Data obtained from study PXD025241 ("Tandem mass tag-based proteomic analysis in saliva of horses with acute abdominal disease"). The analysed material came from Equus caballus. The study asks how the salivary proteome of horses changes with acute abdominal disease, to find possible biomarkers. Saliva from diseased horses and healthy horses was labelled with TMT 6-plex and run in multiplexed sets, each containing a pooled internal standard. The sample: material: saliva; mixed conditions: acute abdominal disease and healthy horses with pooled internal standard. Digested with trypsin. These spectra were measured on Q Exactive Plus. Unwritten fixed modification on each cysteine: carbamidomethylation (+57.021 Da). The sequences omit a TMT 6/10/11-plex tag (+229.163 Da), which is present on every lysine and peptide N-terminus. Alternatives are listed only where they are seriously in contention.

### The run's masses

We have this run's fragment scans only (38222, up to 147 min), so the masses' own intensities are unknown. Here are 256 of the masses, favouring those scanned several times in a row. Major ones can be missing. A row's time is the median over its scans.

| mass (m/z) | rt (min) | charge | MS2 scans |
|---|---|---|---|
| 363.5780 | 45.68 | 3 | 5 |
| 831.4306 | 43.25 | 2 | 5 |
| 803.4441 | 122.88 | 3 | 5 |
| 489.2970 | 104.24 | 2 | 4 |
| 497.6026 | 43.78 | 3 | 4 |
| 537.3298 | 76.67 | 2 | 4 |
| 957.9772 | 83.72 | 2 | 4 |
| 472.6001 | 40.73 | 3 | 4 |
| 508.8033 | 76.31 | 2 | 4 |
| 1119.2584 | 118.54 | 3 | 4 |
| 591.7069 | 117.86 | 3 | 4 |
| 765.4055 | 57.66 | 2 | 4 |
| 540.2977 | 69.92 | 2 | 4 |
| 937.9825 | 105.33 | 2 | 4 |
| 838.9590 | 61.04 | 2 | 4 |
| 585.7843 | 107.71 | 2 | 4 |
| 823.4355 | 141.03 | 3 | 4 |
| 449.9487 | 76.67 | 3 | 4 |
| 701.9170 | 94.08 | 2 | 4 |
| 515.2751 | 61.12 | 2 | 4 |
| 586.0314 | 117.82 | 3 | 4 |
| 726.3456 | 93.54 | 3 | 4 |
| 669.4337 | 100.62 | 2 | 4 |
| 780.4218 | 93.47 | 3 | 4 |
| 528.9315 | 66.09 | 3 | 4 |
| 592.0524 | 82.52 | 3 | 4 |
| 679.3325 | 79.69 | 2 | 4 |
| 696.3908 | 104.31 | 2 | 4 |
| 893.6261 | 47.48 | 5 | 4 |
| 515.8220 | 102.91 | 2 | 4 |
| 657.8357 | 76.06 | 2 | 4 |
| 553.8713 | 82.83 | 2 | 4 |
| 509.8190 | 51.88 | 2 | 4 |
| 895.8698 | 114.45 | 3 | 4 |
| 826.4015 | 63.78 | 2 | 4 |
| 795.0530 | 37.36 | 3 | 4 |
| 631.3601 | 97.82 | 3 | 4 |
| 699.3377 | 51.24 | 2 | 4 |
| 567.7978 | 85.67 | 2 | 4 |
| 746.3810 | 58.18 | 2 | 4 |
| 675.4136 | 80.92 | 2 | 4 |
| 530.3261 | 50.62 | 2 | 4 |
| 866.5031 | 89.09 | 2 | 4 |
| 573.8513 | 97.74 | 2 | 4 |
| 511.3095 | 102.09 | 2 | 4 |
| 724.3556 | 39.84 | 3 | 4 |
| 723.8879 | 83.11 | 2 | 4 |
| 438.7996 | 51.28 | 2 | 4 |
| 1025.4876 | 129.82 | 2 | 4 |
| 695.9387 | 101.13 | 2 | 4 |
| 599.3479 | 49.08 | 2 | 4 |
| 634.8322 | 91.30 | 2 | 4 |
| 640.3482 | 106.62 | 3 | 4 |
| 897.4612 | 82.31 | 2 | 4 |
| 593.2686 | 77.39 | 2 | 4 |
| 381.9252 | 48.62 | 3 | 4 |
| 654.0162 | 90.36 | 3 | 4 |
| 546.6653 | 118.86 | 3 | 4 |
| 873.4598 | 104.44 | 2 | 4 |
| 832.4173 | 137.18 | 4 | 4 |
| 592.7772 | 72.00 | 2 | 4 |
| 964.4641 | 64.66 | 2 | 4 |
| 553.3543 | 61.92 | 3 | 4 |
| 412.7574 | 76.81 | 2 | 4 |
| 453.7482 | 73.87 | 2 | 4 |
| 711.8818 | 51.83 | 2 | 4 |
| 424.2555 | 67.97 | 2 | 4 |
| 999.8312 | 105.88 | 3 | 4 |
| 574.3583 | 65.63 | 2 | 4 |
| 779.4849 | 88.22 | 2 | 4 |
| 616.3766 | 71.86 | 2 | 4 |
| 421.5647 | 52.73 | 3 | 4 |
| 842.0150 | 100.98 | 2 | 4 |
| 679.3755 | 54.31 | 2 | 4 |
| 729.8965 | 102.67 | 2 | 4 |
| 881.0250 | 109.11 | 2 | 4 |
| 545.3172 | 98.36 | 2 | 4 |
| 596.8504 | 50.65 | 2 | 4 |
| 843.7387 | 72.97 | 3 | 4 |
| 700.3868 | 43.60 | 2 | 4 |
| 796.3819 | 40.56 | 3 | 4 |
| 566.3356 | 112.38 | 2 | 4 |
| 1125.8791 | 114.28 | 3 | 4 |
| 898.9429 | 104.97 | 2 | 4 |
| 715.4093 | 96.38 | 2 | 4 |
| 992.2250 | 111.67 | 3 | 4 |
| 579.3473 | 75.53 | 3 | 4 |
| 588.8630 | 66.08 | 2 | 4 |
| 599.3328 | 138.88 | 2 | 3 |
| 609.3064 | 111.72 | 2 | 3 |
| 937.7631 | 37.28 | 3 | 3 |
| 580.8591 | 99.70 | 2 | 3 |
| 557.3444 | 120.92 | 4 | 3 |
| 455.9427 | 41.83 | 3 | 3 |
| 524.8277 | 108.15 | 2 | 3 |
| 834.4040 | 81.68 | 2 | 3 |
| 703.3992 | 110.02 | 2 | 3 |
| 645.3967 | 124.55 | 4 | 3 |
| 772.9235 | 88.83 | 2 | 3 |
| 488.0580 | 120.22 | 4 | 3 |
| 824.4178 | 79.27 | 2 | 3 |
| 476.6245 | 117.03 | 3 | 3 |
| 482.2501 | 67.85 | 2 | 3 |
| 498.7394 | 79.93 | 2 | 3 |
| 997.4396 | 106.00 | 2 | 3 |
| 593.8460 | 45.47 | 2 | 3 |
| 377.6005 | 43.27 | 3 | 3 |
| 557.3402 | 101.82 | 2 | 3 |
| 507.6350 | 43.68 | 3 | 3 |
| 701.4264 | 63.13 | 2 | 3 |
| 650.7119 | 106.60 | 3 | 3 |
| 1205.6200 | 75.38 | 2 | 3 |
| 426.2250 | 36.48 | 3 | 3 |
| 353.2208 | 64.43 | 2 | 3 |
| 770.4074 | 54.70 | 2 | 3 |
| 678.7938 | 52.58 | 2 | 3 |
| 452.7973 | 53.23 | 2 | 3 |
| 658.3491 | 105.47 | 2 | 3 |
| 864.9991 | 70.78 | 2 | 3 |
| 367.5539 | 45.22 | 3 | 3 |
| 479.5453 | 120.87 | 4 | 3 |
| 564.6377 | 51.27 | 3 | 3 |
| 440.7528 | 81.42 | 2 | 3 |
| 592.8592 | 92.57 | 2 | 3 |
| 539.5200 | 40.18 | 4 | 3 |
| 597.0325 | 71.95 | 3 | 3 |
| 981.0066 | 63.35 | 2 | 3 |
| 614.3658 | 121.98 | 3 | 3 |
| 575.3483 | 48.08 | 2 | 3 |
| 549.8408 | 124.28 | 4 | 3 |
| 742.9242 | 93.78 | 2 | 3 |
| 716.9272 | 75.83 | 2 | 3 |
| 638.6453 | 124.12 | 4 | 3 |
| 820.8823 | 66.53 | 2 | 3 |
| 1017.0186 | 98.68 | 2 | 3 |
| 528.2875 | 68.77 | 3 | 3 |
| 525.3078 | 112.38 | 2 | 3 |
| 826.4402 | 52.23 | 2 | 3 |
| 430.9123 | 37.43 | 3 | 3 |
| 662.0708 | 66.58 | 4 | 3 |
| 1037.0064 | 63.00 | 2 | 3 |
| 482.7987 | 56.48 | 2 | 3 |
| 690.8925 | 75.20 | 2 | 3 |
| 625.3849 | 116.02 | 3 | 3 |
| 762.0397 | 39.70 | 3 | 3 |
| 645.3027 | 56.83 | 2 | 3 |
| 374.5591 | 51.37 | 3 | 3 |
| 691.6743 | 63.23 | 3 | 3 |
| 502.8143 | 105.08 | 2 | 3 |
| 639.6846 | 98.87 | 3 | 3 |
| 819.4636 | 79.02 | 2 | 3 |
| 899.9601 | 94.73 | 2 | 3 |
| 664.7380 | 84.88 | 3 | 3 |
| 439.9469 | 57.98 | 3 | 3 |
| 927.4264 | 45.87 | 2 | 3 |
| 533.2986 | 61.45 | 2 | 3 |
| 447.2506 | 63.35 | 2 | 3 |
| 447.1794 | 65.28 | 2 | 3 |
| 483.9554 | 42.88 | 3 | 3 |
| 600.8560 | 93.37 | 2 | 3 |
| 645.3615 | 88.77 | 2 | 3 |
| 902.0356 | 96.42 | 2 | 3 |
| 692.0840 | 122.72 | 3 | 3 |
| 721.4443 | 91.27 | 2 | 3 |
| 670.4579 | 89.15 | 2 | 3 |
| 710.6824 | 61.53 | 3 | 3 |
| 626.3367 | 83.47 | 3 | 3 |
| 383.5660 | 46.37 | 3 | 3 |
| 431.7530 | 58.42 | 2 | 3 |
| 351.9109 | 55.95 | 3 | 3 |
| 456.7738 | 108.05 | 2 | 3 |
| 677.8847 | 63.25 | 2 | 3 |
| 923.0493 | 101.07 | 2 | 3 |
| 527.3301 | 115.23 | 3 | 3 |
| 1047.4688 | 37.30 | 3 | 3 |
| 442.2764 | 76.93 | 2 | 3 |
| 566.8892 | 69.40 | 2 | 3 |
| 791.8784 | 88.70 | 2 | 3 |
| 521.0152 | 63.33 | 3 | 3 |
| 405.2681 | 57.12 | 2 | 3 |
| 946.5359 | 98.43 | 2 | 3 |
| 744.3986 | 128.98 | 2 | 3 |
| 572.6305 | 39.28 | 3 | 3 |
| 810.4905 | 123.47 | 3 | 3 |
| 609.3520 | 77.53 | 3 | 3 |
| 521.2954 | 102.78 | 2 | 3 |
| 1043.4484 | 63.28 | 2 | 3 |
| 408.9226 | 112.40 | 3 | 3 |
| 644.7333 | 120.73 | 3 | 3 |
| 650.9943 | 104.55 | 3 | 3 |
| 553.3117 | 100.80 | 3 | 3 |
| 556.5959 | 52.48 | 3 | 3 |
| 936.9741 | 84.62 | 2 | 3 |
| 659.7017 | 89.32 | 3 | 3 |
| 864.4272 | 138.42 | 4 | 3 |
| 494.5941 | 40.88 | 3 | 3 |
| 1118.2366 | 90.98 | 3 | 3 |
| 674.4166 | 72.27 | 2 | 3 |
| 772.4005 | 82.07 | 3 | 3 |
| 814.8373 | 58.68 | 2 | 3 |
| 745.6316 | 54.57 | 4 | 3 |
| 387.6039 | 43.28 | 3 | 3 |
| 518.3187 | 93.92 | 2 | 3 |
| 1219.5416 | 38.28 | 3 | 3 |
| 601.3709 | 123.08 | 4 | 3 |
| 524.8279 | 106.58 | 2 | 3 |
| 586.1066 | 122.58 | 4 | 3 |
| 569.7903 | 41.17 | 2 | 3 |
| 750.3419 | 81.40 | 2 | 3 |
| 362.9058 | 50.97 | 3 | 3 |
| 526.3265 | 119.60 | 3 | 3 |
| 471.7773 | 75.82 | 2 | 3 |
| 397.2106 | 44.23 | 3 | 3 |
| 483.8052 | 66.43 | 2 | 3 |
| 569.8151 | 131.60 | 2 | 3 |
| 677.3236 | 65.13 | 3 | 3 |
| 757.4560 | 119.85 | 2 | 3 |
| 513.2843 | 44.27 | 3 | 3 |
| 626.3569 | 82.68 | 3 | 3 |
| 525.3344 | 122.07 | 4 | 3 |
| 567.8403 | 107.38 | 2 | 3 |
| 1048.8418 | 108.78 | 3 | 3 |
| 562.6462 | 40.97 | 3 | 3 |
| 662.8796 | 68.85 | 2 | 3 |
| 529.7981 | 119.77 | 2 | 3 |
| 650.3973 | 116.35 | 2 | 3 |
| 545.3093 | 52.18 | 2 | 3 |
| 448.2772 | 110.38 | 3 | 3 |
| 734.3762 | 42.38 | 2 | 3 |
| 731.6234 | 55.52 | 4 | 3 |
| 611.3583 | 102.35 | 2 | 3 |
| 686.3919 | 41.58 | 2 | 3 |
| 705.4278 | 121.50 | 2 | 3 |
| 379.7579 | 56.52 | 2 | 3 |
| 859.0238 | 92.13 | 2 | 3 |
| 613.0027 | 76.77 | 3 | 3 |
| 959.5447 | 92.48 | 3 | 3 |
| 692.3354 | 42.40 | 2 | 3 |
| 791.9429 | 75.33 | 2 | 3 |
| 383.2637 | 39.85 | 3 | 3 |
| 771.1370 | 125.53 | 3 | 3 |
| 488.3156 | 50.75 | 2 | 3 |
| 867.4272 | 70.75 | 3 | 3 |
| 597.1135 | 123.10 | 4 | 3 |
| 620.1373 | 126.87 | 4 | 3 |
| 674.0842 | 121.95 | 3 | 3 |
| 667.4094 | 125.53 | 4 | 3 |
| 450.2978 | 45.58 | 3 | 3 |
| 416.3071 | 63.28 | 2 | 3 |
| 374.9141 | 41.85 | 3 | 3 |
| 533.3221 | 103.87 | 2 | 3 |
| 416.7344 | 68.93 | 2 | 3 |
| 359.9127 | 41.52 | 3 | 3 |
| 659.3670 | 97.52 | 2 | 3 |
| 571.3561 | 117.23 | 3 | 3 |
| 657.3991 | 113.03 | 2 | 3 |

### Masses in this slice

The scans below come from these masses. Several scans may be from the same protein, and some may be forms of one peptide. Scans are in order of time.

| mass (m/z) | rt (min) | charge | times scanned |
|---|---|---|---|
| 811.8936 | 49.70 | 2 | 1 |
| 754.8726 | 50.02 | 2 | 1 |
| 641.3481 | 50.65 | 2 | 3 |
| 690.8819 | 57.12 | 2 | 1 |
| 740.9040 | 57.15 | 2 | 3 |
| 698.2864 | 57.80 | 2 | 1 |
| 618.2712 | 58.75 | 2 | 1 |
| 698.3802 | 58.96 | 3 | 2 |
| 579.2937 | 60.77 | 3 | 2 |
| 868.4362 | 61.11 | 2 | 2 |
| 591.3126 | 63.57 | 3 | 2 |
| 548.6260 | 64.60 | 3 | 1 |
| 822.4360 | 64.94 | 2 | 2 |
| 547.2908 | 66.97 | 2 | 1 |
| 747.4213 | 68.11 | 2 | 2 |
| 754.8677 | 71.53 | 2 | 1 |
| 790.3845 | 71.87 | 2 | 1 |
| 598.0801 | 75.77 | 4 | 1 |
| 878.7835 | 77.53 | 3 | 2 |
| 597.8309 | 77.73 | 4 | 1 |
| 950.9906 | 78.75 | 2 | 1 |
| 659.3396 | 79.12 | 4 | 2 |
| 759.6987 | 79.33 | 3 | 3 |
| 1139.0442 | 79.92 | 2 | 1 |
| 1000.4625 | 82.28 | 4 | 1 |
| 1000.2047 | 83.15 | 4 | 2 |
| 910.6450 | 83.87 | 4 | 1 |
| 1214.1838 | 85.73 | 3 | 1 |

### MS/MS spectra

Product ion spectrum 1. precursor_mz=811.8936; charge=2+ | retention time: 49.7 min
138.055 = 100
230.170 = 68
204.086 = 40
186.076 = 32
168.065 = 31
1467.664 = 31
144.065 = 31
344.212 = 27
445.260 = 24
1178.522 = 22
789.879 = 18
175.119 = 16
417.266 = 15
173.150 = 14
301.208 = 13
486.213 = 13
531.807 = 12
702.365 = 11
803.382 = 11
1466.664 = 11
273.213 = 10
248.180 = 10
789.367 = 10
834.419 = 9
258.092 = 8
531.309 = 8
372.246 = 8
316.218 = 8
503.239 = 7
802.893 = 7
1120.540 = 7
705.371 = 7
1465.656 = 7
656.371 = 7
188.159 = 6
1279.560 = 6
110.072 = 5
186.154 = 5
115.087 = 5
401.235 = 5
Proposed sequence: NTPYEQGTPCAR
Estimated probability: 0.99
Annotation: y_1+ (175.119), whole tag (230.170), a_1+ (316.218), b_1+ (344.212), a_2+ (417.266), b_2+ (445.260), y_4-NH3+ (486.213), y_4+ (503.239), b_4+ (705.371), y_7+ (789.367), parent-H2O++ (802.893), parent-NH3++ (803.382), b_5+ (834.419), b_8+ (1120.540), y_10+ (1178.522), y_11+ (1279.560)

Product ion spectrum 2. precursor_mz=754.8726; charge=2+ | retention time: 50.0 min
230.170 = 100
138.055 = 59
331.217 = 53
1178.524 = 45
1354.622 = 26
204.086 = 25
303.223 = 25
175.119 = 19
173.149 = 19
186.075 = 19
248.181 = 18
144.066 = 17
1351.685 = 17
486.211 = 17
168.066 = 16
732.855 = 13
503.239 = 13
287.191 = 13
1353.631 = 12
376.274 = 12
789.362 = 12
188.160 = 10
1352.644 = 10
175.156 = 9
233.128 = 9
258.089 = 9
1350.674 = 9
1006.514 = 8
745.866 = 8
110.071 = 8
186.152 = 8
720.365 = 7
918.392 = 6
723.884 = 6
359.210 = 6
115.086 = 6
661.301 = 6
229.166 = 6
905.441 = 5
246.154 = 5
Compared with scan 1, the neutral mass is about 114.04 Da lighter. The peaks in common include scan 1's y_1+, y_4+, y_7+ and y_10+. Shifted by that mass: scan 1's b_2+ to 331.217 (b_1+ here), b_5+ to 720.365 (b_4+ here), b_8+ to 1006.514 (b_7+ here).
Proposed sequence: TPYEQGTPCAR
Estimated probability: 0.99
Annotation: y_1+ (175.119), whole tag (230.170), y_2+ (246.154), a_1+ (303.223), b_1+ (331.217), y_4-NH3+ (486.211), y_4+ (503.239), y_6+ (661.301), b_4+ (720.365), parent-H2O++ (745.866), y_7+ (789.362), b_6+ (905.441), y_8+ (918.392), b_7+ (1006.514), y_10+ (1178.524)

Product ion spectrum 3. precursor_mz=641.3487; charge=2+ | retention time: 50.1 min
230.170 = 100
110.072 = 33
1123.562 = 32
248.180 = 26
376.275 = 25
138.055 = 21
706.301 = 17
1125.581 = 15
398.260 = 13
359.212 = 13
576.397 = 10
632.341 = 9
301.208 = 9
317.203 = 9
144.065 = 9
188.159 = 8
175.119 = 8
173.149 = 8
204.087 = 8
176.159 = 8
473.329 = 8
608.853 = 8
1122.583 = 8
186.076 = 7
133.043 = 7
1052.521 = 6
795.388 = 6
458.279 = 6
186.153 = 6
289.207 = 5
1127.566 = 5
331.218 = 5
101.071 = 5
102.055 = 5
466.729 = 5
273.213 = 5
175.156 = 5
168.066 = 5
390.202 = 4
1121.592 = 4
Proposed sequence: SNCDSLK
Estimated probability: 0.90
Annotation: Imm-C(cam) (133.043), whole tag (230.170), a_1+ (289.207), b_1+ (317.203), y_1+ (376.275), y_3+ (576.397), parent-H2O++ (632.341), b_4+ (706.301)

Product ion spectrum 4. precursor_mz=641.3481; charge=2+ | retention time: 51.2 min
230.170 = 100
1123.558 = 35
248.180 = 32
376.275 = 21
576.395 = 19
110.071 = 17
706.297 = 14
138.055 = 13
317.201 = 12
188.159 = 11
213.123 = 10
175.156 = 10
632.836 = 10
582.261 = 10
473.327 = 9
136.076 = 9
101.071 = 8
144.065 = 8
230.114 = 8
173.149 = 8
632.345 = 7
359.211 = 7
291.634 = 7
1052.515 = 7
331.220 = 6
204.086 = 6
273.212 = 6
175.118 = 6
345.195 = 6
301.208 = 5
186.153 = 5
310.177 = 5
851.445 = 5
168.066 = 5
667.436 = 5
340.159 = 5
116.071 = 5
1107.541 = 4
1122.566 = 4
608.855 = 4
The same precursor as scan 3. The peaks in common include scan 3's b_1+, b_4+, y_1+ and y_3+.
Proposed sequence: SNCDSLK
Estimated probability: 0.90
Annotation: whole tag (230.170), b_1+ (317.201), y_1+ (376.275), y_3+ (576.395), parent-H2O++ (632.345), parent-NH3++ (632.836), b_4+ (706.297), y_5+ (851.445)

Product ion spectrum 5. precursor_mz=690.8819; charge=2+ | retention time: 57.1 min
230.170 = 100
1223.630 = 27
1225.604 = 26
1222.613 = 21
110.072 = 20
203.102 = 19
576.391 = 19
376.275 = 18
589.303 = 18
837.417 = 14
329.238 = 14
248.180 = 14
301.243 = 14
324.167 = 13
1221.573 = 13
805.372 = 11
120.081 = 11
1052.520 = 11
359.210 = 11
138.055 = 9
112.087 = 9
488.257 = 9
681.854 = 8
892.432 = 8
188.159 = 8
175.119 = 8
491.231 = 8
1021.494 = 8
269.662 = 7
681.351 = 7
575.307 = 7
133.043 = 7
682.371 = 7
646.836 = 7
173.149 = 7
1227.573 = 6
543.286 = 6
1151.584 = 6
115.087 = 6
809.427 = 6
Proposed sequence: no reliable match

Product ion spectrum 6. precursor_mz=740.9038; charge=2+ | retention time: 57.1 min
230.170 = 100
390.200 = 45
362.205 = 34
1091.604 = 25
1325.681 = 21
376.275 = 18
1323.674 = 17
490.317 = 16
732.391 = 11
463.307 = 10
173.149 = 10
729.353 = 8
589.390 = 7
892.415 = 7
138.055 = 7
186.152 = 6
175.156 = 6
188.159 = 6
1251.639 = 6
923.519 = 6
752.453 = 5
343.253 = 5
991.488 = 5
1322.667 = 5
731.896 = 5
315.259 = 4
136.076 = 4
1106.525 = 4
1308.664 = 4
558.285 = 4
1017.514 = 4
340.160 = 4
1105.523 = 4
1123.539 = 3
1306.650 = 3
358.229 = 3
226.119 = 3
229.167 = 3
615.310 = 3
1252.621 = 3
Proposed sequence: CPAGNYVNK
Estimated probability: 0.99
Annotation: Imm-Y (136.076), int(PAG) (226.119), whole tag (230.170), int(PAGN) (340.160), a_1+ (362.205), y_1+ (376.275), b_1+ (390.200), y_2+ (490.317), b_3+ (558.285), y_3+ (589.390), b_4+ (615.310), b_5+ (729.353), parent-H2O++ (731.896), parent-NH3++ (732.391), y_4+ (752.453), b_6+ (892.415), y_6+ (923.519), b_7+ (991.488), y_8+ (1091.604), b_8+ (1105.523), b_8+ iso1 (1106.525)

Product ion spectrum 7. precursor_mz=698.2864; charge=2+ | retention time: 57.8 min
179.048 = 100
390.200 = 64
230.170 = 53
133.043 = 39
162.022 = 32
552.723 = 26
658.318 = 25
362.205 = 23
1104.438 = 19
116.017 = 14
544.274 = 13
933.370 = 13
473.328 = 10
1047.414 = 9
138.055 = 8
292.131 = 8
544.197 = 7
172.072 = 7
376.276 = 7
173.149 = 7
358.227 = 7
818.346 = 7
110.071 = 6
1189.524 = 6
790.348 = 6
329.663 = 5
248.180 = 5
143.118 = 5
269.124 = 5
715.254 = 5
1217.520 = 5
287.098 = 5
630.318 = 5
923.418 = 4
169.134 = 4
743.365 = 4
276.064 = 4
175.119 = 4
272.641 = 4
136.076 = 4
Proposed sequence: CPGNCDNGLC
Estimated probability: 0.85
Other candidates: CPGNCDNGIC - 0.10
Annotation, assuming the first: Imm-C(cam) (133.043), int(GN) (172.072), y_1+ (179.048), whole tag (230.170), int(PGN) (269.124), int(CD) (276.064), int(DNG) (287.098), y_2+ (292.131), a_1+ (362.205), b_1+ (390.200), b_3+ (544.274), a_4+ (630.318), b_4+ (658.318), a_5+ (790.348), b_5+ (818.346), b_6+ (933.370), b_7+ (1047.414), b_8+ (1104.438), a_9+ (1189.524), b_9+ (1217.520)

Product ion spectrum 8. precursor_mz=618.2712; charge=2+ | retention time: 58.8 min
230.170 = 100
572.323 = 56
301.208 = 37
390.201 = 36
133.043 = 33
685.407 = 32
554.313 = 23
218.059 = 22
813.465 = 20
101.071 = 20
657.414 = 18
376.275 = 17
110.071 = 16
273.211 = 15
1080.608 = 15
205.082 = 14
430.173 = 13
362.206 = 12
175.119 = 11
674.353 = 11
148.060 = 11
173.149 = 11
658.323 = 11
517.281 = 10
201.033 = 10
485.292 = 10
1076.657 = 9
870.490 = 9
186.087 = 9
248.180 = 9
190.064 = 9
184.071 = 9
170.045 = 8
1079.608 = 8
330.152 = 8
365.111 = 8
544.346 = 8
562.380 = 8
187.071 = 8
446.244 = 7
Proposed sequence: CPGNCDNGL
Estimated probability: 0.25
Annotation: Imm-C(cam) (133.043), whole tag (230.170), a_1+ (362.206), b_1+ (390.201), b_4+ (658.323)

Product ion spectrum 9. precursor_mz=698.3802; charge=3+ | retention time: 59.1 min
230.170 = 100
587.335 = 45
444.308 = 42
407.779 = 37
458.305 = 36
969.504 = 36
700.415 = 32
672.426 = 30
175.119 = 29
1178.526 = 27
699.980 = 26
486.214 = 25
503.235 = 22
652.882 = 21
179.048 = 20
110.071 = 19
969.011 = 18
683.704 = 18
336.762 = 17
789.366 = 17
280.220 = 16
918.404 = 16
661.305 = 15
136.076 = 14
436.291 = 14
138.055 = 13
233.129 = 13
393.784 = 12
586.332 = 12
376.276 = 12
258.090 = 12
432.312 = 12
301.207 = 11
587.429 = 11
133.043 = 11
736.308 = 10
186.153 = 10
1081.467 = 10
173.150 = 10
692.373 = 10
Compared with scan 1, this peptide measures about 470.35 Da heavier. The peaks in common include scan 1's y_1+, y_4+, y_7+ and y_10+.
Proposed sequence: KINTPYEQGTPCAR
Estimated probability: 0.99
Annotation: Imm-C(cam) (133.043), Imm-Y (136.076), y_1+ (175.119), whole tag (230.170), b_3++ (407.779), b_4++ (458.305), y_4-NH3+ (486.214), y_4+ (503.235), b_1+ (587.429), b_7++ (652.882), y_6+ (661.305), parent-H2O+++ (692.373), y_7+ (789.366), y_8+ (918.404), y_9+ (1081.467), y_10+ (1178.526)

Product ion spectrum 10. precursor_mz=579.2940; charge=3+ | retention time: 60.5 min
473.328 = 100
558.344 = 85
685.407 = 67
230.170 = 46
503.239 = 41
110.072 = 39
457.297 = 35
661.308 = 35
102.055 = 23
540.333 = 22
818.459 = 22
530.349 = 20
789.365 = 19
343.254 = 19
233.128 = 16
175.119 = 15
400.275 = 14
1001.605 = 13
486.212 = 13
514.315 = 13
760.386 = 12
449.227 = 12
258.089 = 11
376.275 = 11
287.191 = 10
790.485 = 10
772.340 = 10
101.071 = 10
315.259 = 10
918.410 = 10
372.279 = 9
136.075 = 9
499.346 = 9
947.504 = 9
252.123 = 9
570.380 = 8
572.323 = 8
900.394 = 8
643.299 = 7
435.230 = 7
Against scan 1, this peptide measures about 113.09 Da heavier. The peaks in common include that scan's y_1+, y_4+ and y_7+. Moved by the same mass: scan 1's b_1+ to 457.297 (b_2+ here), b_2+ to 558.344 (b_3+ here), b_4+ to 818.459 (b_5+ here), b_5+ to 947.504 (b_6+ here).
Proposed sequence: INTPYEQGTPCAR
Estimated probability: 0.99
Annotation: Imm-Q (101.071), Imm-E (102.055), Imm-Y (136.075), y_1+ (175.119), whole tag (230.170), y_4++ (252.123), int(PC) (258.089), a_1+ (315.259), b_1+ (343.254), b_2+ (457.297), y_4-NH3+ (486.212), y_4+ (503.239), a_3+ (530.349), b_3-H2O+ (540.333), b_3+ (558.344), y_6-H2O+ (643.299), y_6+ (661.308), y_7-NH3+ (772.340), y_7+ (789.365), b_5+ (818.459), y_8-H2O+ (900.394), y_8+ (918.410), b_6+ (947.504)

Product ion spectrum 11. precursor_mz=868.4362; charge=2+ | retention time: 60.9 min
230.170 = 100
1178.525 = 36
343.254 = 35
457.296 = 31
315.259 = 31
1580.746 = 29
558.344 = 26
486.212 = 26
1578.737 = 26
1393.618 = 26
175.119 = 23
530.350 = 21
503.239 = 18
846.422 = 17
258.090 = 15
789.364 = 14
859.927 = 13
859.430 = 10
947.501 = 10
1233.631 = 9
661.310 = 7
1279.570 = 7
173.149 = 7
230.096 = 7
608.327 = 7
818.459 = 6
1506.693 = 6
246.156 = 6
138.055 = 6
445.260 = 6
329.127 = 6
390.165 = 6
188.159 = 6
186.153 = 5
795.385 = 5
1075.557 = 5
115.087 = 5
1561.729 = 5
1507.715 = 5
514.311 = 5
Same neutral mass as scan 10, in a different charge state and at about the same time. The peaks in common include scan 10's b_2+, b_3+, b_5+, b_6+, y_1+, y_4+, y_6+ and y_7+.
Proposed sequence: INTPYEQGTPCAR
Estimated probability: 0.99
Annotation: y_1+ (175.119), int(PC-CO) (230.096), whole tag (230.170), y_2+ (246.156), int(PC) (258.090), a_1+ (315.259), int(PCA) (329.127), b_1+ (343.254), int(PYE) (390.165), b_2+ (457.296), y_4-NH3+ (486.212), y_4+ (503.239), a_3+ (530.350), b_3+ (558.344), y_6+ (661.310), y_7+ (789.364), b_5+ (818.459), parent-H2O++ (859.430), parent-NH3++ (859.927), b_6+ (947.501), b_7+ (1075.557), y_10+ (1178.525), b_9+ (1233.631), y_11+ (1279.570), y_12+ (1393.618)

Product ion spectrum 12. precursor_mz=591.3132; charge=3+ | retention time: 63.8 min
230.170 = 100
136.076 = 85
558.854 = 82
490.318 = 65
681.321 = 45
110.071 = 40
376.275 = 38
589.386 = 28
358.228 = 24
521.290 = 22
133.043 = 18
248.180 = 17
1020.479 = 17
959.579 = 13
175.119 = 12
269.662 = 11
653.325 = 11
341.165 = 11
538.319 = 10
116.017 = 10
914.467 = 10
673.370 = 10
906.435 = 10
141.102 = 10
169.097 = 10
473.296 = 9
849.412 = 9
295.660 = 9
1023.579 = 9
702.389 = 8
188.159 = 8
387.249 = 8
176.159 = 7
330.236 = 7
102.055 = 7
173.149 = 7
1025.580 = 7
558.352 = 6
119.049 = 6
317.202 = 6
Relative to scan 6, the neutral mass is about 291.12 Da heavier. Recurring here: that scan's y_1+, y_2+ and y_3+. Moved by the same mass: scan 6's b_1+ to 681.321 (b_3+ here), b_3+ to 849.412 (b_5+ here), b_4+ to 906.435 (b_6+ here), b_5+ to 1020.479 (b_7+ here).
Proposed sequence: QYCPAGNYVNK
Estimated probability: 0.99
Annotation: Imm-C(cam) (133.043), Imm-Y (136.076), int(PA-CO) (141.102), int(PA) (169.097), whole tag (230.170), a_1+ (330.236), b_1+ (358.228), y_1+ (376.275), y_2-NH3+ (473.296), y_2+ (490.318), b_2+ (521.290), y_3+ (589.386), a_3+ (653.325), b_3+ (681.321), b_5+ (849.412), b_6+ (906.435), b_7+ (1020.479)

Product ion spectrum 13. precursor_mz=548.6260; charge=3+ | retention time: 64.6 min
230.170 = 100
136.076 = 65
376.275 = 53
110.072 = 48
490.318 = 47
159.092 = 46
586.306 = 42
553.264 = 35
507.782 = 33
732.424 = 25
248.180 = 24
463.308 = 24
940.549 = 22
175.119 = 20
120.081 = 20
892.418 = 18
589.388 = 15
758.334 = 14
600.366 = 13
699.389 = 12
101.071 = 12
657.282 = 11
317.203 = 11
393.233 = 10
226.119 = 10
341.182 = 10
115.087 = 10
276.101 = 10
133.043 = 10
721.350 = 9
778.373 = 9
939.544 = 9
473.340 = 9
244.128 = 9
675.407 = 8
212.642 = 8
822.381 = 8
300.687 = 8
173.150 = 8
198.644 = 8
Compared with scan 12, this peptide measures about 128.06 Da lighter. Recurring here: that scan's y_1+, y_2+ and y_3+. Shifted by that mass: that scan's b_2+ to 393.233 (b_1+ here), b_3+ to 553.264 (b_2+ here), b_5+ to 721.350 (b_4+ here), b_6+ to 778.373 (b_5+ here), b_7+ to 892.418 (b_6+ here).
Proposed sequence: YCPAGNYVNK
Estimated probability: 0.99
Annotation: Imm-C(cam) (133.043), Imm-Y (136.076), int(PAG) (226.119), whole tag (230.170), y_1+ (376.275), b_1+ (393.233), y_2+ (490.318), b_2+ (553.264), y_3+ (589.388), b_4+ (721.350), b_5+ (778.373), b_6+ (892.418)

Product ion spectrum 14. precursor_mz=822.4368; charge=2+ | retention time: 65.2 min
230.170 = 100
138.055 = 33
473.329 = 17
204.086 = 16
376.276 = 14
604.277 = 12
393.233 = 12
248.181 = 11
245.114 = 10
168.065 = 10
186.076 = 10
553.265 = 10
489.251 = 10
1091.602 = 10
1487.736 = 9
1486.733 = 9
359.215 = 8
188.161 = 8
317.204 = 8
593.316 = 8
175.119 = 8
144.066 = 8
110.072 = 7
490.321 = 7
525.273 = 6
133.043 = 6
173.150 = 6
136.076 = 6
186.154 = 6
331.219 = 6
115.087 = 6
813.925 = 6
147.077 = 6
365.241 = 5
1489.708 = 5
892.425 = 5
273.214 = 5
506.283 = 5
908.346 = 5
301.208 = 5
The same neutral mass as scan 13, at another charge. The peaks in common include scan 13's b_1+, b_2+, b_6+, y_1+ and y_2+.
Proposed sequence: YCPAGNYVNK
Estimated probability: 0.99
Annotation: Imm-C(cam) (133.043), Imm-Y (136.076), whole tag (230.170), a_1+ (365.241), y_1+ (376.276), b_1+ (393.233), y_2+ (490.321), a_2+ (525.273), b_2+ (553.265), parent-NH3++ (813.925), b_6+ (892.425), y_8+ (1091.602)

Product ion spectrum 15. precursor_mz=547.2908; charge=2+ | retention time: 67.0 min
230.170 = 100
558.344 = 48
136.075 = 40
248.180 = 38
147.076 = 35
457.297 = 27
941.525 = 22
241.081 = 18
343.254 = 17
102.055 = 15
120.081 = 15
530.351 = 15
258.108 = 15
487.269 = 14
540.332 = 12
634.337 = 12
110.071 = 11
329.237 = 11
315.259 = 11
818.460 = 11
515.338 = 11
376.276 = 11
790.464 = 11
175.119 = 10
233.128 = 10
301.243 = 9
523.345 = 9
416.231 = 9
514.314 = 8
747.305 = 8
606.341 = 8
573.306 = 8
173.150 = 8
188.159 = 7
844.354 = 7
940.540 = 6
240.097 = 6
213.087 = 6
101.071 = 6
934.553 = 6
Against scan 11, this peptide measures about 642.29 Da lighter. Recurring here: that scan's b_1+, b_2+, b_3+ and b_5+. Moved by the same mass: that scan's y_7+ to 147.076 (y_1+ here).
Proposed sequence: INTPYEQ
Estimated probability: 0.95
Annotation: Imm-Q (101.071), Imm-E (102.055), Imm-Y (136.075), y_1+ (147.076), whole tag (230.170), y_2-H2O+ (258.108), a_1+ (315.259), b_1+ (343.254), b_2+ (457.297), a_3+ (530.351), b_3-H2O+ (540.332), b_3+ (558.344), a_5+ (790.464), b_5+ (818.460)

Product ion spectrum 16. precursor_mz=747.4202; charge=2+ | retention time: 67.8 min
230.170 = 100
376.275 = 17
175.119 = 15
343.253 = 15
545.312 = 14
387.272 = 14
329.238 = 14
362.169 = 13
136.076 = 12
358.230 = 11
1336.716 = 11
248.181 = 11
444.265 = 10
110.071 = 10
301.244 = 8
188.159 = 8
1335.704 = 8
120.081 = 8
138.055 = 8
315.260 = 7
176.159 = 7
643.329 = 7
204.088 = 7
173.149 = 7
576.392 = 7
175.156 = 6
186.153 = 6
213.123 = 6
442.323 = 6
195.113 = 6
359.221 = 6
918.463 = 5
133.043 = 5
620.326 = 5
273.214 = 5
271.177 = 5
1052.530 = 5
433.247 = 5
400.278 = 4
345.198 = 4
Proposed sequence: LVSNCDSLK
Estimated probability: 0.40
Annotation: Imm-C(cam) (133.043), whole tag (230.170), a_1+ (315.260), b_1+ (343.253), y_1+ (376.275), b_2+ (442.323), y_3+ (576.392), b_6+ (918.463), y_7+ (1052.530)

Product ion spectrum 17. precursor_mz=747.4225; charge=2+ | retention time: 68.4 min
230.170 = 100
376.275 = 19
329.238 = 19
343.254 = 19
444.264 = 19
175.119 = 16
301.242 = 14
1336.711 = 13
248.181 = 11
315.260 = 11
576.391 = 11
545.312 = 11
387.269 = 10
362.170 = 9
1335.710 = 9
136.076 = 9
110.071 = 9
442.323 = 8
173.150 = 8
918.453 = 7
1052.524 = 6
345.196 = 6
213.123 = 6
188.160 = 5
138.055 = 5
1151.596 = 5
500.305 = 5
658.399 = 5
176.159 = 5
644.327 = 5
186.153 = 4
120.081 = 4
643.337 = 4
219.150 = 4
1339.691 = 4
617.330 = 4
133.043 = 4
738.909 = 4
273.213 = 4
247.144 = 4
Compared with scan 3, this peptide measures about 212.15 Da heavier. The peaks in common include that scan's y_1+ and y_3+. Shifted by that mass: scan 3's b_4+ to 918.453 (b_6+ here).
Proposed sequence: LVSNCDSLK
Estimated probability: 0.98
Annotation: Imm-C(cam) (133.043), whole tag (230.170), a_1+ (315.260), b_1+ (343.254), y_1+ (376.275), b_2+ (442.323), y_3+ (576.391), parent-NH3++ (738.909), b_6+ (918.453), y_7+ (1052.524), y_8+ (1151.596)

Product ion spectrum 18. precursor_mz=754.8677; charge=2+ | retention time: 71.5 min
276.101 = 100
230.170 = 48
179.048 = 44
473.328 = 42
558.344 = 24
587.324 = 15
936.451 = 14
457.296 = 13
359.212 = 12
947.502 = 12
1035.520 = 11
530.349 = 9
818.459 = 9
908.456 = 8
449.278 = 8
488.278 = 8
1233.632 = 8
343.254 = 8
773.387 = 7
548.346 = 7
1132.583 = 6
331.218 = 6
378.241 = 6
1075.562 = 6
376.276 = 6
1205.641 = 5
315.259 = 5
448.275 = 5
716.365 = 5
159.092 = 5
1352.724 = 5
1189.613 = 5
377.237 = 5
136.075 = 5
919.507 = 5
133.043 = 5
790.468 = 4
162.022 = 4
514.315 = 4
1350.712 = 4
Relative to scan 11, the neutral mass is about 227.14 Da lighter. The peaks in common include scan 11's b_1+, b_2+, b_3+, b_5+, b_6+, b_7+ and b_9+. Moved by the same mass: scan 11's y_4+ to 276.101 (y_2+ here).
Proposed sequence: INTPYEQGTPC
Estimated probability: 0.99
Annotation: Imm-C(cam) (133.043), Imm-Y (136.075), y_1+ (179.048), whole tag (230.170), y_2+ (276.101), a_1+ (315.259), b_1+ (343.254), b_2+ (457.296), a_3+ (530.349), b_3+ (558.344), a_5+ (790.468), b_5+ (818.459), a_6+ (919.507), b_6+ (947.502), b_7+ (1075.562), b_8+ (1132.583), a_9+ (1205.641), b_9+ (1233.632)

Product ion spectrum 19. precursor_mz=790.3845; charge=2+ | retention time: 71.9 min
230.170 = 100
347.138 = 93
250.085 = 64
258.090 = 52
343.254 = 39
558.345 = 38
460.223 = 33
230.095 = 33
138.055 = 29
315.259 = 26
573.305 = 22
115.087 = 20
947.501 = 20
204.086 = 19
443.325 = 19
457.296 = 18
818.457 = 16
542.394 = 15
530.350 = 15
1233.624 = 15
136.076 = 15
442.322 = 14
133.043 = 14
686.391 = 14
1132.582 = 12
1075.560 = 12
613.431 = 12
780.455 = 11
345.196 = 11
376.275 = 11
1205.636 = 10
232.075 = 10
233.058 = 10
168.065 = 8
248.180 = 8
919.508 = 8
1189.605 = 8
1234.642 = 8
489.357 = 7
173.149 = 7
Against scan 18, this peptide measures about 71.03 Da heavier. Shared peaks include scan 18's b_1+, b_2+, b_3+, b_5+, b_6+, b_7+, b_8+ and b_9+. Moved by the same mass: that scan's y_1+ to 250.085 (y_2+ here), y_2+ to 347.138 (y_3+ here).
Proposed sequence: INTPYEQGTPCA
Estimated probability: 0.99
Annotation: Imm-C(cam) (133.043), Imm-Y (136.076), int(PC-CO) (230.095), whole tag (230.170), y_2-H2O+ (232.075), y_2+ (250.085), int(PC) (258.090), a_1+ (315.259), b_1+ (343.254), y_3+ (347.138), b_2+ (457.296), a_3+ (530.350), b_3+ (558.345), b_5+ (818.457), a_6+ (919.508), b_6+ (947.501), b_7+ (1075.560), b_8+ (1132.582), a_9+ (1205.636), b_9+ (1233.624)

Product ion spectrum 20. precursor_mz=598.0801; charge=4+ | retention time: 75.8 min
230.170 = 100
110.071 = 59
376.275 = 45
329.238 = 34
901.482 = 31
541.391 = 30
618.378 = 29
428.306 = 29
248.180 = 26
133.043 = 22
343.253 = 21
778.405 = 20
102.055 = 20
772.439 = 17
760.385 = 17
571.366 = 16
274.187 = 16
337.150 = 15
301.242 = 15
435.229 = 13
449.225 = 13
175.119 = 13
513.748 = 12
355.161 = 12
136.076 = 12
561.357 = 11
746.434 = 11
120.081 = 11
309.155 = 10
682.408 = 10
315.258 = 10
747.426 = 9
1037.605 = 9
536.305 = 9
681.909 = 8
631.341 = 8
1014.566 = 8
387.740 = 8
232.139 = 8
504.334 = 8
Proposed sequence: IAGCEHELLKENCK selected as M+1
Estimated probability: 0.99
Annotation: Imm-E (102.055), Imm-H (110.071), Imm-C(cam) (133.043), whole tag (230.170), a_1+ (315.258), b_1+ (343.253), y_1+ (376.275), b_6++ (449.225), b_7++ (513.748), y_2+ (536.305), b_4+ (631.341), y_7++ (681.909), y_7++ iso1 (682.408), y_8++ (746.434), b_5+ (760.385)

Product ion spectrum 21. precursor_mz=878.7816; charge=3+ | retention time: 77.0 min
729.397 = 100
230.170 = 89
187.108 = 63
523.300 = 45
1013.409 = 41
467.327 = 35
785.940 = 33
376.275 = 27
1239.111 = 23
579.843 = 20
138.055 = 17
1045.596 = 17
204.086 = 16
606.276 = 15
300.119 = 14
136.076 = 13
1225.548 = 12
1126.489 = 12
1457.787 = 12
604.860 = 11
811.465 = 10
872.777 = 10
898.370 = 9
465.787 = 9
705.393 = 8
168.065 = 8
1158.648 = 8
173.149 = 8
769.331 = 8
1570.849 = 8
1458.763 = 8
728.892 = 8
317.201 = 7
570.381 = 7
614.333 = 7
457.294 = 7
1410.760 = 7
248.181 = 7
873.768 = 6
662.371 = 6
Proposed sequence: SCEYEDLVSNCDSLKK
Estimated probability: 0.99
Annotation: Imm-Y (136.076), whole tag (230.170), b_1+ (317.201), y_1+ (376.275), y_4++ (467.327), y_6++ (604.860), b_3+ (606.276), y_8++ (705.393), b_4+ (769.331), y_10++ (811.465), parent-H2O+++ (872.777), b_5+ (898.370), b_6+ (1013.409), b_7+ (1126.489), b_8+ (1225.548)

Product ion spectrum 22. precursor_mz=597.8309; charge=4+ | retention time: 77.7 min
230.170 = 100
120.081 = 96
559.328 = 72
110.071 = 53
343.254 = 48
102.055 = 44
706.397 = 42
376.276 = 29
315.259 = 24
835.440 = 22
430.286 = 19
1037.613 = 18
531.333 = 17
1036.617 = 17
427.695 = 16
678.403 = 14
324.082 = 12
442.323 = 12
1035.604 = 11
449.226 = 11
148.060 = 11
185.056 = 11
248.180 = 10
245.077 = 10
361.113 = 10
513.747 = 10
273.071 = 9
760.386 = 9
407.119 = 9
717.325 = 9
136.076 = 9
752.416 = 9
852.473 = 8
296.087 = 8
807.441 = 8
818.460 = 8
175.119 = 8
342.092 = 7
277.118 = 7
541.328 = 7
Proposed sequence: IAGCEHELLKENCK
Estimated probability: 0.70
Annotation: Imm-E (102.055), Imm-H (110.071), whole tag (230.170), a_1+ (315.259), b_1+ (343.254), y_1+ (376.276), b_6++ (449.226), b_7++ (513.747), b_5+ (760.386)

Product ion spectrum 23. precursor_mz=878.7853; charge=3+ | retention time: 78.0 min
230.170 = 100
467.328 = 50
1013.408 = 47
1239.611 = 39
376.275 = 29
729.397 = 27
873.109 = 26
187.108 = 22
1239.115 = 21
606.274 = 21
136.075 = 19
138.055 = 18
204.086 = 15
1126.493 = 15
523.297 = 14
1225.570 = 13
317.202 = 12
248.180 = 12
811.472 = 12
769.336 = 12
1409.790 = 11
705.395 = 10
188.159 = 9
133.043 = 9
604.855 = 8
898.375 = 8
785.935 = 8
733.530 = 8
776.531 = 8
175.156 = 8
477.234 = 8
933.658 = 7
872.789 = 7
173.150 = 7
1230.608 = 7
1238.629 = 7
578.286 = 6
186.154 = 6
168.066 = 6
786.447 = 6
Same precursor as scan 21. The peaks in common include that scan's b_6+, b_7+, b_8+, y_1+, y_4++, y_6++, y_8++ and y_10++.
Proposed sequence: SCEYEDLVSNCDSLKK
Estimated probability: 0.99
Annotation: Imm-C(cam) (133.043), Imm-Y (136.075), int(VS) (187.108), whole tag (230.170), b_1+ (317.202), y_1+ (376.275), y_4++ (467.328), b_2+ (477.234), a_3+ (578.286), y_6++ (604.855), b_3+ (606.274), y_8++ (705.395), y_2+ (733.530), b_4+ (769.336), y_10++ (811.472), parent-H2O+++ (872.789), parent-NH3+++ (873.109), b_5+ (898.375), y_4+ (933.658), b_6+ (1013.408), b_7+ (1126.493), b_8+ (1225.570), y_8+ (1409.790)

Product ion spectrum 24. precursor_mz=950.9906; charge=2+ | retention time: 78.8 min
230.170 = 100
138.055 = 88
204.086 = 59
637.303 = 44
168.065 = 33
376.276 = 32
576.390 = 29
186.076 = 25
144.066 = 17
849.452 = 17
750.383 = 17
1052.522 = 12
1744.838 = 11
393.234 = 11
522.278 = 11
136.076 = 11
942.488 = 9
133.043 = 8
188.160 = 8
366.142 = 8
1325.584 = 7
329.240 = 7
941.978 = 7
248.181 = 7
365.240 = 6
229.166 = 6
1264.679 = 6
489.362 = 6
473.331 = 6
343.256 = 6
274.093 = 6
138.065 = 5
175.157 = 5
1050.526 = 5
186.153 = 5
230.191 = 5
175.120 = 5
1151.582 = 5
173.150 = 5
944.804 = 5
Against scan 17, this peptide measures about 407.14 Da heavier. Recurring here: that scan's y_1+, y_3+, y_7+ and y_8+. Moved by the same mass: that scan's b_1+ to 750.383 (b_4+ here), b_2+ to 849.452 (b_5+ here), b_6+ to 1325.584 (b_9+ here).
Proposed sequence: YEDLVSNCDSLK
Estimated probability: 0.99
Annotation: Imm-C(cam) (133.043), Imm-Y (136.076), whole tag (230.170), a_1+ (365.240), y_1+ (376.276), b_1+ (393.234), y_2+ (489.362), b_2+ (522.278), y_3+ (576.390), b_3+ (637.303), b_4+ (750.383), b_5+ (849.452), parent-H2O++ (941.978), parent-NH3++ (942.488), b_7+ (1050.526), y_7+ (1052.522), y_8+ (1151.582), y_9+ (1264.679), b_9+ (1325.584)

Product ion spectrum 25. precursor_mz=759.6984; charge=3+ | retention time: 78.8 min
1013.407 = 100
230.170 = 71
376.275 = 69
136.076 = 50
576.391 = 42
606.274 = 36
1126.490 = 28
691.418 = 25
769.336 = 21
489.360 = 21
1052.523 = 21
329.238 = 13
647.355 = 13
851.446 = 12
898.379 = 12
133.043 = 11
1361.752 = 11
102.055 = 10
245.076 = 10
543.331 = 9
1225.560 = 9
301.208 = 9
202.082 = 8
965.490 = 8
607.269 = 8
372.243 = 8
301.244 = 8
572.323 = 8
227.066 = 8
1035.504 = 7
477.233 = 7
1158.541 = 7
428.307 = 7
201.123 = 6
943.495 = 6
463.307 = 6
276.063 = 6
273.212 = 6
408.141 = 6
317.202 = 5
Compared with scan 21, the neutral mass is about 357.25 Da lighter. Recurring here: scan 21's b_1+, b_3+, b_4+, b_5+, b_6+, b_7+, b_8+ and y_1+.
Proposed sequence: SCEYEDLVSNCDSLK
Estimated probability: 0.99
Annotation: Imm-E (102.055), Imm-C(cam) (133.043), Imm-Y (136.076), int(SL) (201.123), int(SN) (202.082), int(ED-H2O) (227.066), whole tag (230.170), int(ED) (245.076), int(CD) (276.063), b_1+ (317.202), y_1+ (376.275), int(YED) (408.141), b_2+ (477.233), y_2+ (489.360), y_3+ (576.391), b_3+ (606.274), y_4+ (691.418), b_4+ (769.336), y_5+ (851.446), b_5+ (898.379), y_6+ (965.490), b_6+ (1013.407), y_7-NH3+ (1035.504), y_7+ (1052.523), b_7+ (1126.490), b_8+ (1225.560)

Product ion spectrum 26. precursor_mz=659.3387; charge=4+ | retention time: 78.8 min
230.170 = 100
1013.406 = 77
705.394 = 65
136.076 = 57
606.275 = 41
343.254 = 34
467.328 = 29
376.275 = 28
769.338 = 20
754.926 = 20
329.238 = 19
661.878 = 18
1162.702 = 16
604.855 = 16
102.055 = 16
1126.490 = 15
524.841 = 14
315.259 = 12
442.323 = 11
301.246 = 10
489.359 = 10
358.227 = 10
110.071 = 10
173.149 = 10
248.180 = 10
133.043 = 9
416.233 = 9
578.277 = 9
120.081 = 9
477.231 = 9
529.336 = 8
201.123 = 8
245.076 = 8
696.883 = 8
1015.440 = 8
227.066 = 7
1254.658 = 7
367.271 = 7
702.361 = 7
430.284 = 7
The same neutral mass as scan 21, at another charge, but 2 min later. Recurring here: that scan's b_3+, b_4+, b_6+, b_7+, y_1+, y_4++, y_6++ and y_8++.
Proposed sequence: SCEYEDLVSNCDSLKK
Estimated probability: 0.99
Annotation: Imm-E (102.055), Imm-C(cam) (133.043), Imm-Y (136.076), int(SL) (201.123), int(ED-H2O) (227.066), whole tag (230.170), int(ED) (245.076), y_2++ (367.271), y_1+ (376.275), y_4++ (467.328), b_2+ (477.231), y_5++ (524.841), a_3+ (578.277), y_6++ (604.855), b_3+ (606.275), y_7++ (661.878), y_8-NH3++ (696.883), y_8++ (705.394), y_9++ (754.926), b_4+ (769.338), b_6+ (1013.406), b_7+ (1126.490)

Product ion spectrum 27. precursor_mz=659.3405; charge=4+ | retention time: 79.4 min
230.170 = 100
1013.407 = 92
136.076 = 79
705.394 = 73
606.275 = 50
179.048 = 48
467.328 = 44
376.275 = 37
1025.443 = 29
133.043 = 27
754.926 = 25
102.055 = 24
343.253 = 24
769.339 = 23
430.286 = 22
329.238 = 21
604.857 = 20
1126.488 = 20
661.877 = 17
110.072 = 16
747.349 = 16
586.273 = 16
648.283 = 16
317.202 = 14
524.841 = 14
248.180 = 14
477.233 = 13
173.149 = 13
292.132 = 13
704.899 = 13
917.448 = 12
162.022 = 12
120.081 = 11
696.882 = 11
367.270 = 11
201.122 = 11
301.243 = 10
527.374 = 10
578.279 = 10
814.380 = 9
The same neutral mass as scan 23, in a different charge state. Recurring here: scan 23's b_3+, b_4+, b_6+, b_7+, y_1+, y_4++, y_6++ and y_8++.
Proposed sequence: SCEYEDLVSNCDSLKK
Estimated probability: 0.99
Annotation: Imm-E (102.055), Imm-C(cam) (133.043), Imm-Y (136.076), int(SL) (201.122), whole tag (230.170), b_1+ (317.202), y_2++ (367.270), y_1+ (376.275), y_4++ (467.328), b_2+ (477.233), y_5++ (524.841), a_3+ (578.279), y_6++ (604.857), b_3+ (606.275), y_7++ (661.877), y_8-NH3++ (696.882), y_8++ (705.394), y_9++ (754.926), b_4+ (769.339), b_6+ (1013.407), b_7+ (1126.488)

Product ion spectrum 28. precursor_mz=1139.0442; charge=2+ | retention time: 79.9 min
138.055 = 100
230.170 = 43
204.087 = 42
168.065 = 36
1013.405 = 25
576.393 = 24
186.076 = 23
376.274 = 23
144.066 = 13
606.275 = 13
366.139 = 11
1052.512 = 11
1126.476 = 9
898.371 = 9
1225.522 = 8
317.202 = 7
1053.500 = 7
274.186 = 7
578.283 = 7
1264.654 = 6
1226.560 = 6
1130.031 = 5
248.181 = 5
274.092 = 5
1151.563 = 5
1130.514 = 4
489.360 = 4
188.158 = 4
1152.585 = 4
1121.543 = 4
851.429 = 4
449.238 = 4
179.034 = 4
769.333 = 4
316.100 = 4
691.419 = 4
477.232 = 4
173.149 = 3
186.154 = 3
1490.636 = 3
Same neutral mass as scan 25, in a different charge state. Shared peaks include that scan's b_5+, b_6+, b_7+, y_1+, y_2+, y_3+, y_4+ and y_7+.
Proposed sequence: SCEYEDLVSNCDSLK
Estimated probability: 0.99
Annotation: whole tag (230.170), b_1+ (317.202), y_1+ (376.274), a_2+ (449.238), b_2+ (477.232), y_2+ (489.360), y_3+ (576.393), a_3+ (578.283), b_3+ (606.275), y_4+ (691.419), b_4+ (769.333), b_5+ (898.371), b_6+ (1013.405), y_7+ (1052.512), b_7+ (1126.476), parent-H2O++ (1130.031), parent-NH3++ (1130.514), y_9+ (1264.654)

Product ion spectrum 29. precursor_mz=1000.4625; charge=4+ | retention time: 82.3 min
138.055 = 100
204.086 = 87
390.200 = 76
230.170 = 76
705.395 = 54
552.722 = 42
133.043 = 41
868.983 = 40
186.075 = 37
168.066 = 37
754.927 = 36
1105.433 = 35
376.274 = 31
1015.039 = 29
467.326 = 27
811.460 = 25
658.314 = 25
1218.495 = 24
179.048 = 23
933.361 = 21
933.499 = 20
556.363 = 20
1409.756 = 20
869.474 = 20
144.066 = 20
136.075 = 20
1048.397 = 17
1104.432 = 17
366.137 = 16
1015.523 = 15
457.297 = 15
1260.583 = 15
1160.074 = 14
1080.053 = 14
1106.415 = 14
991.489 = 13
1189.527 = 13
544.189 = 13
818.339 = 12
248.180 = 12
Proposed sequence: CPGNCDNGLCTNSCEYEDLVSNCDSLKK selected as M+2
Estimated probability: 0.80
Other candidates: CPGNCDN(+0.98)GLCTNSCEYEDLVSNCDSLKK selected as M+1 - 0.10
Annotation, assuming the first: Imm-C(cam) (133.043), Imm-Y (136.075), whole tag (230.170), y_1+ (376.274), b_1+ (390.200), y_4++ (467.326), b_4+ (658.314), y_8++ (705.395), y_9++ (754.927), y_10++ (811.460), b_5+ (818.339), y_11++ (868.983), b_6+ (933.361), y_12++ (933.499), y_13++ (1015.039), b_8+ (1104.432), b_8+ iso1 (1105.433), y_8+ (1409.756)

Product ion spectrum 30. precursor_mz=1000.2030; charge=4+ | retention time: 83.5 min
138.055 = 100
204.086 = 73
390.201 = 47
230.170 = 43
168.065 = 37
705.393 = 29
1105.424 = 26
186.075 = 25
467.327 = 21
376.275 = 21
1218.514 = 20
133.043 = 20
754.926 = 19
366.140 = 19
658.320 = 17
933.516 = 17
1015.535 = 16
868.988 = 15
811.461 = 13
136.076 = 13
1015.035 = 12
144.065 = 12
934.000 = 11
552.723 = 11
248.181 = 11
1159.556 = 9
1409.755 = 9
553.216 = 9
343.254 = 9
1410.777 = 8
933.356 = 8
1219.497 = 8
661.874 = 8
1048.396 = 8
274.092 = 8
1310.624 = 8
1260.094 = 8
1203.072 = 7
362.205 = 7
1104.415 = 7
Compared with scan 23, this peptide measures about 1363.45 Da heavier. Shared peaks include scan 23's y_1+, y_4++, y_8++ and y_10++.
Proposed sequence: CPGNCDN(+0.98)GLCTNSCEYEDLVSNCDSLKK
Estimated probability: 0.98
Annotation: Imm-C(cam) (133.043), Imm-Y (136.076), whole tag (230.170), a_1+ (362.205), y_1+ (376.275), b_1+ (390.201), y_4++ (467.327), b_4+ (658.320), y_7++ (661.874), y_8++ (705.393), y_9++ (754.926), y_10++ (811.461), y_11++ (868.988), y_12++ (933.516), y_13++ (1015.035), y_13++ iso1 (1015.535), b_7+ (1048.396), b_8+ (1105.424), y_15++ (1159.556), y_16++ (1203.072), b_9+ (1218.514), y_17++ (1260.094), y_18++ (1310.624), y_8+ (1409.755)

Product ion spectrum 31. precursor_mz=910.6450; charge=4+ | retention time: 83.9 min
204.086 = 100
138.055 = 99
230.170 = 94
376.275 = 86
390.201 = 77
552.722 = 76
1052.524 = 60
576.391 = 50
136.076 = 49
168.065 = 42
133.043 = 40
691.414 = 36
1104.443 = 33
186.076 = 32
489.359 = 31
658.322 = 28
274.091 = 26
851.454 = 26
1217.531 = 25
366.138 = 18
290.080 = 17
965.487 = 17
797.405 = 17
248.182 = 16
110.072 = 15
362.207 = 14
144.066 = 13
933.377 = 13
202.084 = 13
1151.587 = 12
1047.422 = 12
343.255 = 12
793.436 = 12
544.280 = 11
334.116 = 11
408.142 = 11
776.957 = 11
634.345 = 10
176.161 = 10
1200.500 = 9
Against scan 28, this peptide measures about 1362.48 Da heavier. Recurring here: scan 28's y_1+, y_2+, y_3+, y_4+ and y_7+.
Proposed sequence: CPGNCDNGLCTNSCEYEDLVSNCDSLK
Estimated probability: 0.99
Annotation: Imm-C(cam) (133.043), Imm-Y (136.076), int(NS) (202.084), whole tag (230.170), int(CE) (290.080), a_1+ (362.207), y_1+ (376.275), b_1+ (390.201), int(YED) (408.142), y_2+ (489.359), b_3+ (544.280), y_3+ (576.391), b_4+ (658.322), y_4+ (691.414), y_5+ (851.454), b_6+ (933.377), y_6+ (965.487), b_7+ (1047.422), y_7+ (1052.524), b_8+ (1104.443), y_8+ (1151.587), b_9-NH3+ (1200.500), b_9+ (1217.531)

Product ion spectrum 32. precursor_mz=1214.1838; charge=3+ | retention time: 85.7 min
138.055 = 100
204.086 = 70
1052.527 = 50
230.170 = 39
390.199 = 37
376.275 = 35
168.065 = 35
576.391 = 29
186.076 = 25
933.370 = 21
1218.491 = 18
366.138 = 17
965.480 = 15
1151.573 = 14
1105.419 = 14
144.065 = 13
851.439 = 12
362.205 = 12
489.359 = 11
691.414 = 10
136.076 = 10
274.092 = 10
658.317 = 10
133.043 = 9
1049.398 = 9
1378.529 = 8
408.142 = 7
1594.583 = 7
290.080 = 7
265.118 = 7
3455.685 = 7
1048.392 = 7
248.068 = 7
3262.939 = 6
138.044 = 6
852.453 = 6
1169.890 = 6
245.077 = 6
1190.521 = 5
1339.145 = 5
Against scan 31, the neutral mass is about 0.98 Da heavier. Shared peaks include that scan's y_1+, y_2+, y_3+, y_4+, y_5+, y_6+, y_7+ and y_8+. Moved by the same mass: that scan's b_7+ to 1048.392, b_8+ to 1105.419, b_9+ to 1218.491.
Proposed sequence: CPGNCDN(+0.98)GLCTNSCEYEDLVSNCDSLK
Estimated probability: 0.99
Annotation: Imm-C(cam) (133.043), Imm-Y (136.076), whole tag (230.170), int(ED) (245.077), int(SC) (248.068), int(CE) (290.080), a_1+ (362.205), y_1+ (376.275), b_1+ (390.199), y_2+ (489.359), y_3+ (576.391), b_4+ (658.317), y_4+ (691.414), y_5+ (851.439), b_6+ (933.370), y_6+ (965.480), b_7+ (1048.392), b_7+ iso1 (1049.398), y_7+ (1052.527), b_8+ (1105.419), y_8+ (1151.573), b_9+ (1218.491), b_10+ (1378.529)

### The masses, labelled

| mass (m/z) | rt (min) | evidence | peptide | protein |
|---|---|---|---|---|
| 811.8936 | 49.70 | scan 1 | NTPYEQGTPCAR | CRISP3 |
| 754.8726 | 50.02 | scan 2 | TPYEQGTPCAR | CRISP3 |
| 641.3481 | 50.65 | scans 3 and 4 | SNCDSLK | CRISP3 |
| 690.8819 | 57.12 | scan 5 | unknown | - |
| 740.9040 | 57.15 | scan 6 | CPAGNYVNK | CRISP3 |
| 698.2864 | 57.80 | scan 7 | CPGNCDNGLC | CRISP3 |
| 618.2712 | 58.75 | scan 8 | CPGNCDNGL (only a guess) | CRISP3, if the peptide is right |
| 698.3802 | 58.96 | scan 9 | KINTPYEQGTPCAR | CRISP3 |
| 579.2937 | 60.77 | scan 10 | INTPYEQGTPCAR | CRISP3 |
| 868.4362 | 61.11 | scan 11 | INTPYEQGTPCAR | CRISP3 |
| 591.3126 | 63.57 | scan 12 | QYCPAGNYVNK | CRISP3 |
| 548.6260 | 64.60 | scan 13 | YCPAGNYVNK | CRISP3 |
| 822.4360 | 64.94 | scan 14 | YCPAGNYVNK | CRISP3 |
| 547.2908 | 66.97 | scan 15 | INTPYEQ | CRISP3 |
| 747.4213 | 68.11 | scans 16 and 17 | LVSNCDSLK | CRISP3 |
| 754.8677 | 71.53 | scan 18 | INTPYEQGTPC | CRISP3 |
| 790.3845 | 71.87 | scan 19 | INTPYEQGTPCA | CRISP3 |
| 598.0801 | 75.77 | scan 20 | IAGCEHELLKENCK selected as M+1 | CRISP3 |
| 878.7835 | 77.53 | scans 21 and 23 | SCEYEDLVSNCDSLKK | CRISP3 |
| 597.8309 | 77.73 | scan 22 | IAGCEHELLKENCK (uncertain) | CRISP3, if the peptide is right |
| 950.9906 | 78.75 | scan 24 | YEDLVSNCDSLK | CRISP3 |
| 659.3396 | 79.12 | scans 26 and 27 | SCEYEDLVSNCDSLKK | CRISP3 |
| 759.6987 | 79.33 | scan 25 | SCEYEDLVSNCDSLK | CRISP3 |
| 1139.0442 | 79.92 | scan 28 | SCEYEDLVSNCDSLK | CRISP3 |
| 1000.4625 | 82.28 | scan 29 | CPGNCDNGLCTNSCEYEDLVSNCDSLKK selected as M+2 (uncertain) | CRISP3 |
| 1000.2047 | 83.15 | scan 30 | CPGNCDN(+0.98)GLCTNSCEYEDLVSNCDSLKK | CRISP3 |
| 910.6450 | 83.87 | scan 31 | CPGNCDNGLCTNSCEYEDLVSNCDSLK | CRISP3 |
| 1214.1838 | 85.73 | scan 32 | CPGNCDN(+0.98)GLCTNSCEYEDLVSNCDSLK | CRISP3 |

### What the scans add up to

- Scans 1, 2, 3, 4, 6, 7, 9, 10, 11, 12, 13, 14, 15, 17, 18, 19, 20, 21, 23, 24, 25, 26, 27, 28, 29, 30, 31 and 32: 19 peptides of Cysteine-rich secretory protein 3 (CRISP3, O19010). These scans cover residues 170-235 of its 245 residues. Scans 8, 16 and 22 may belong here too.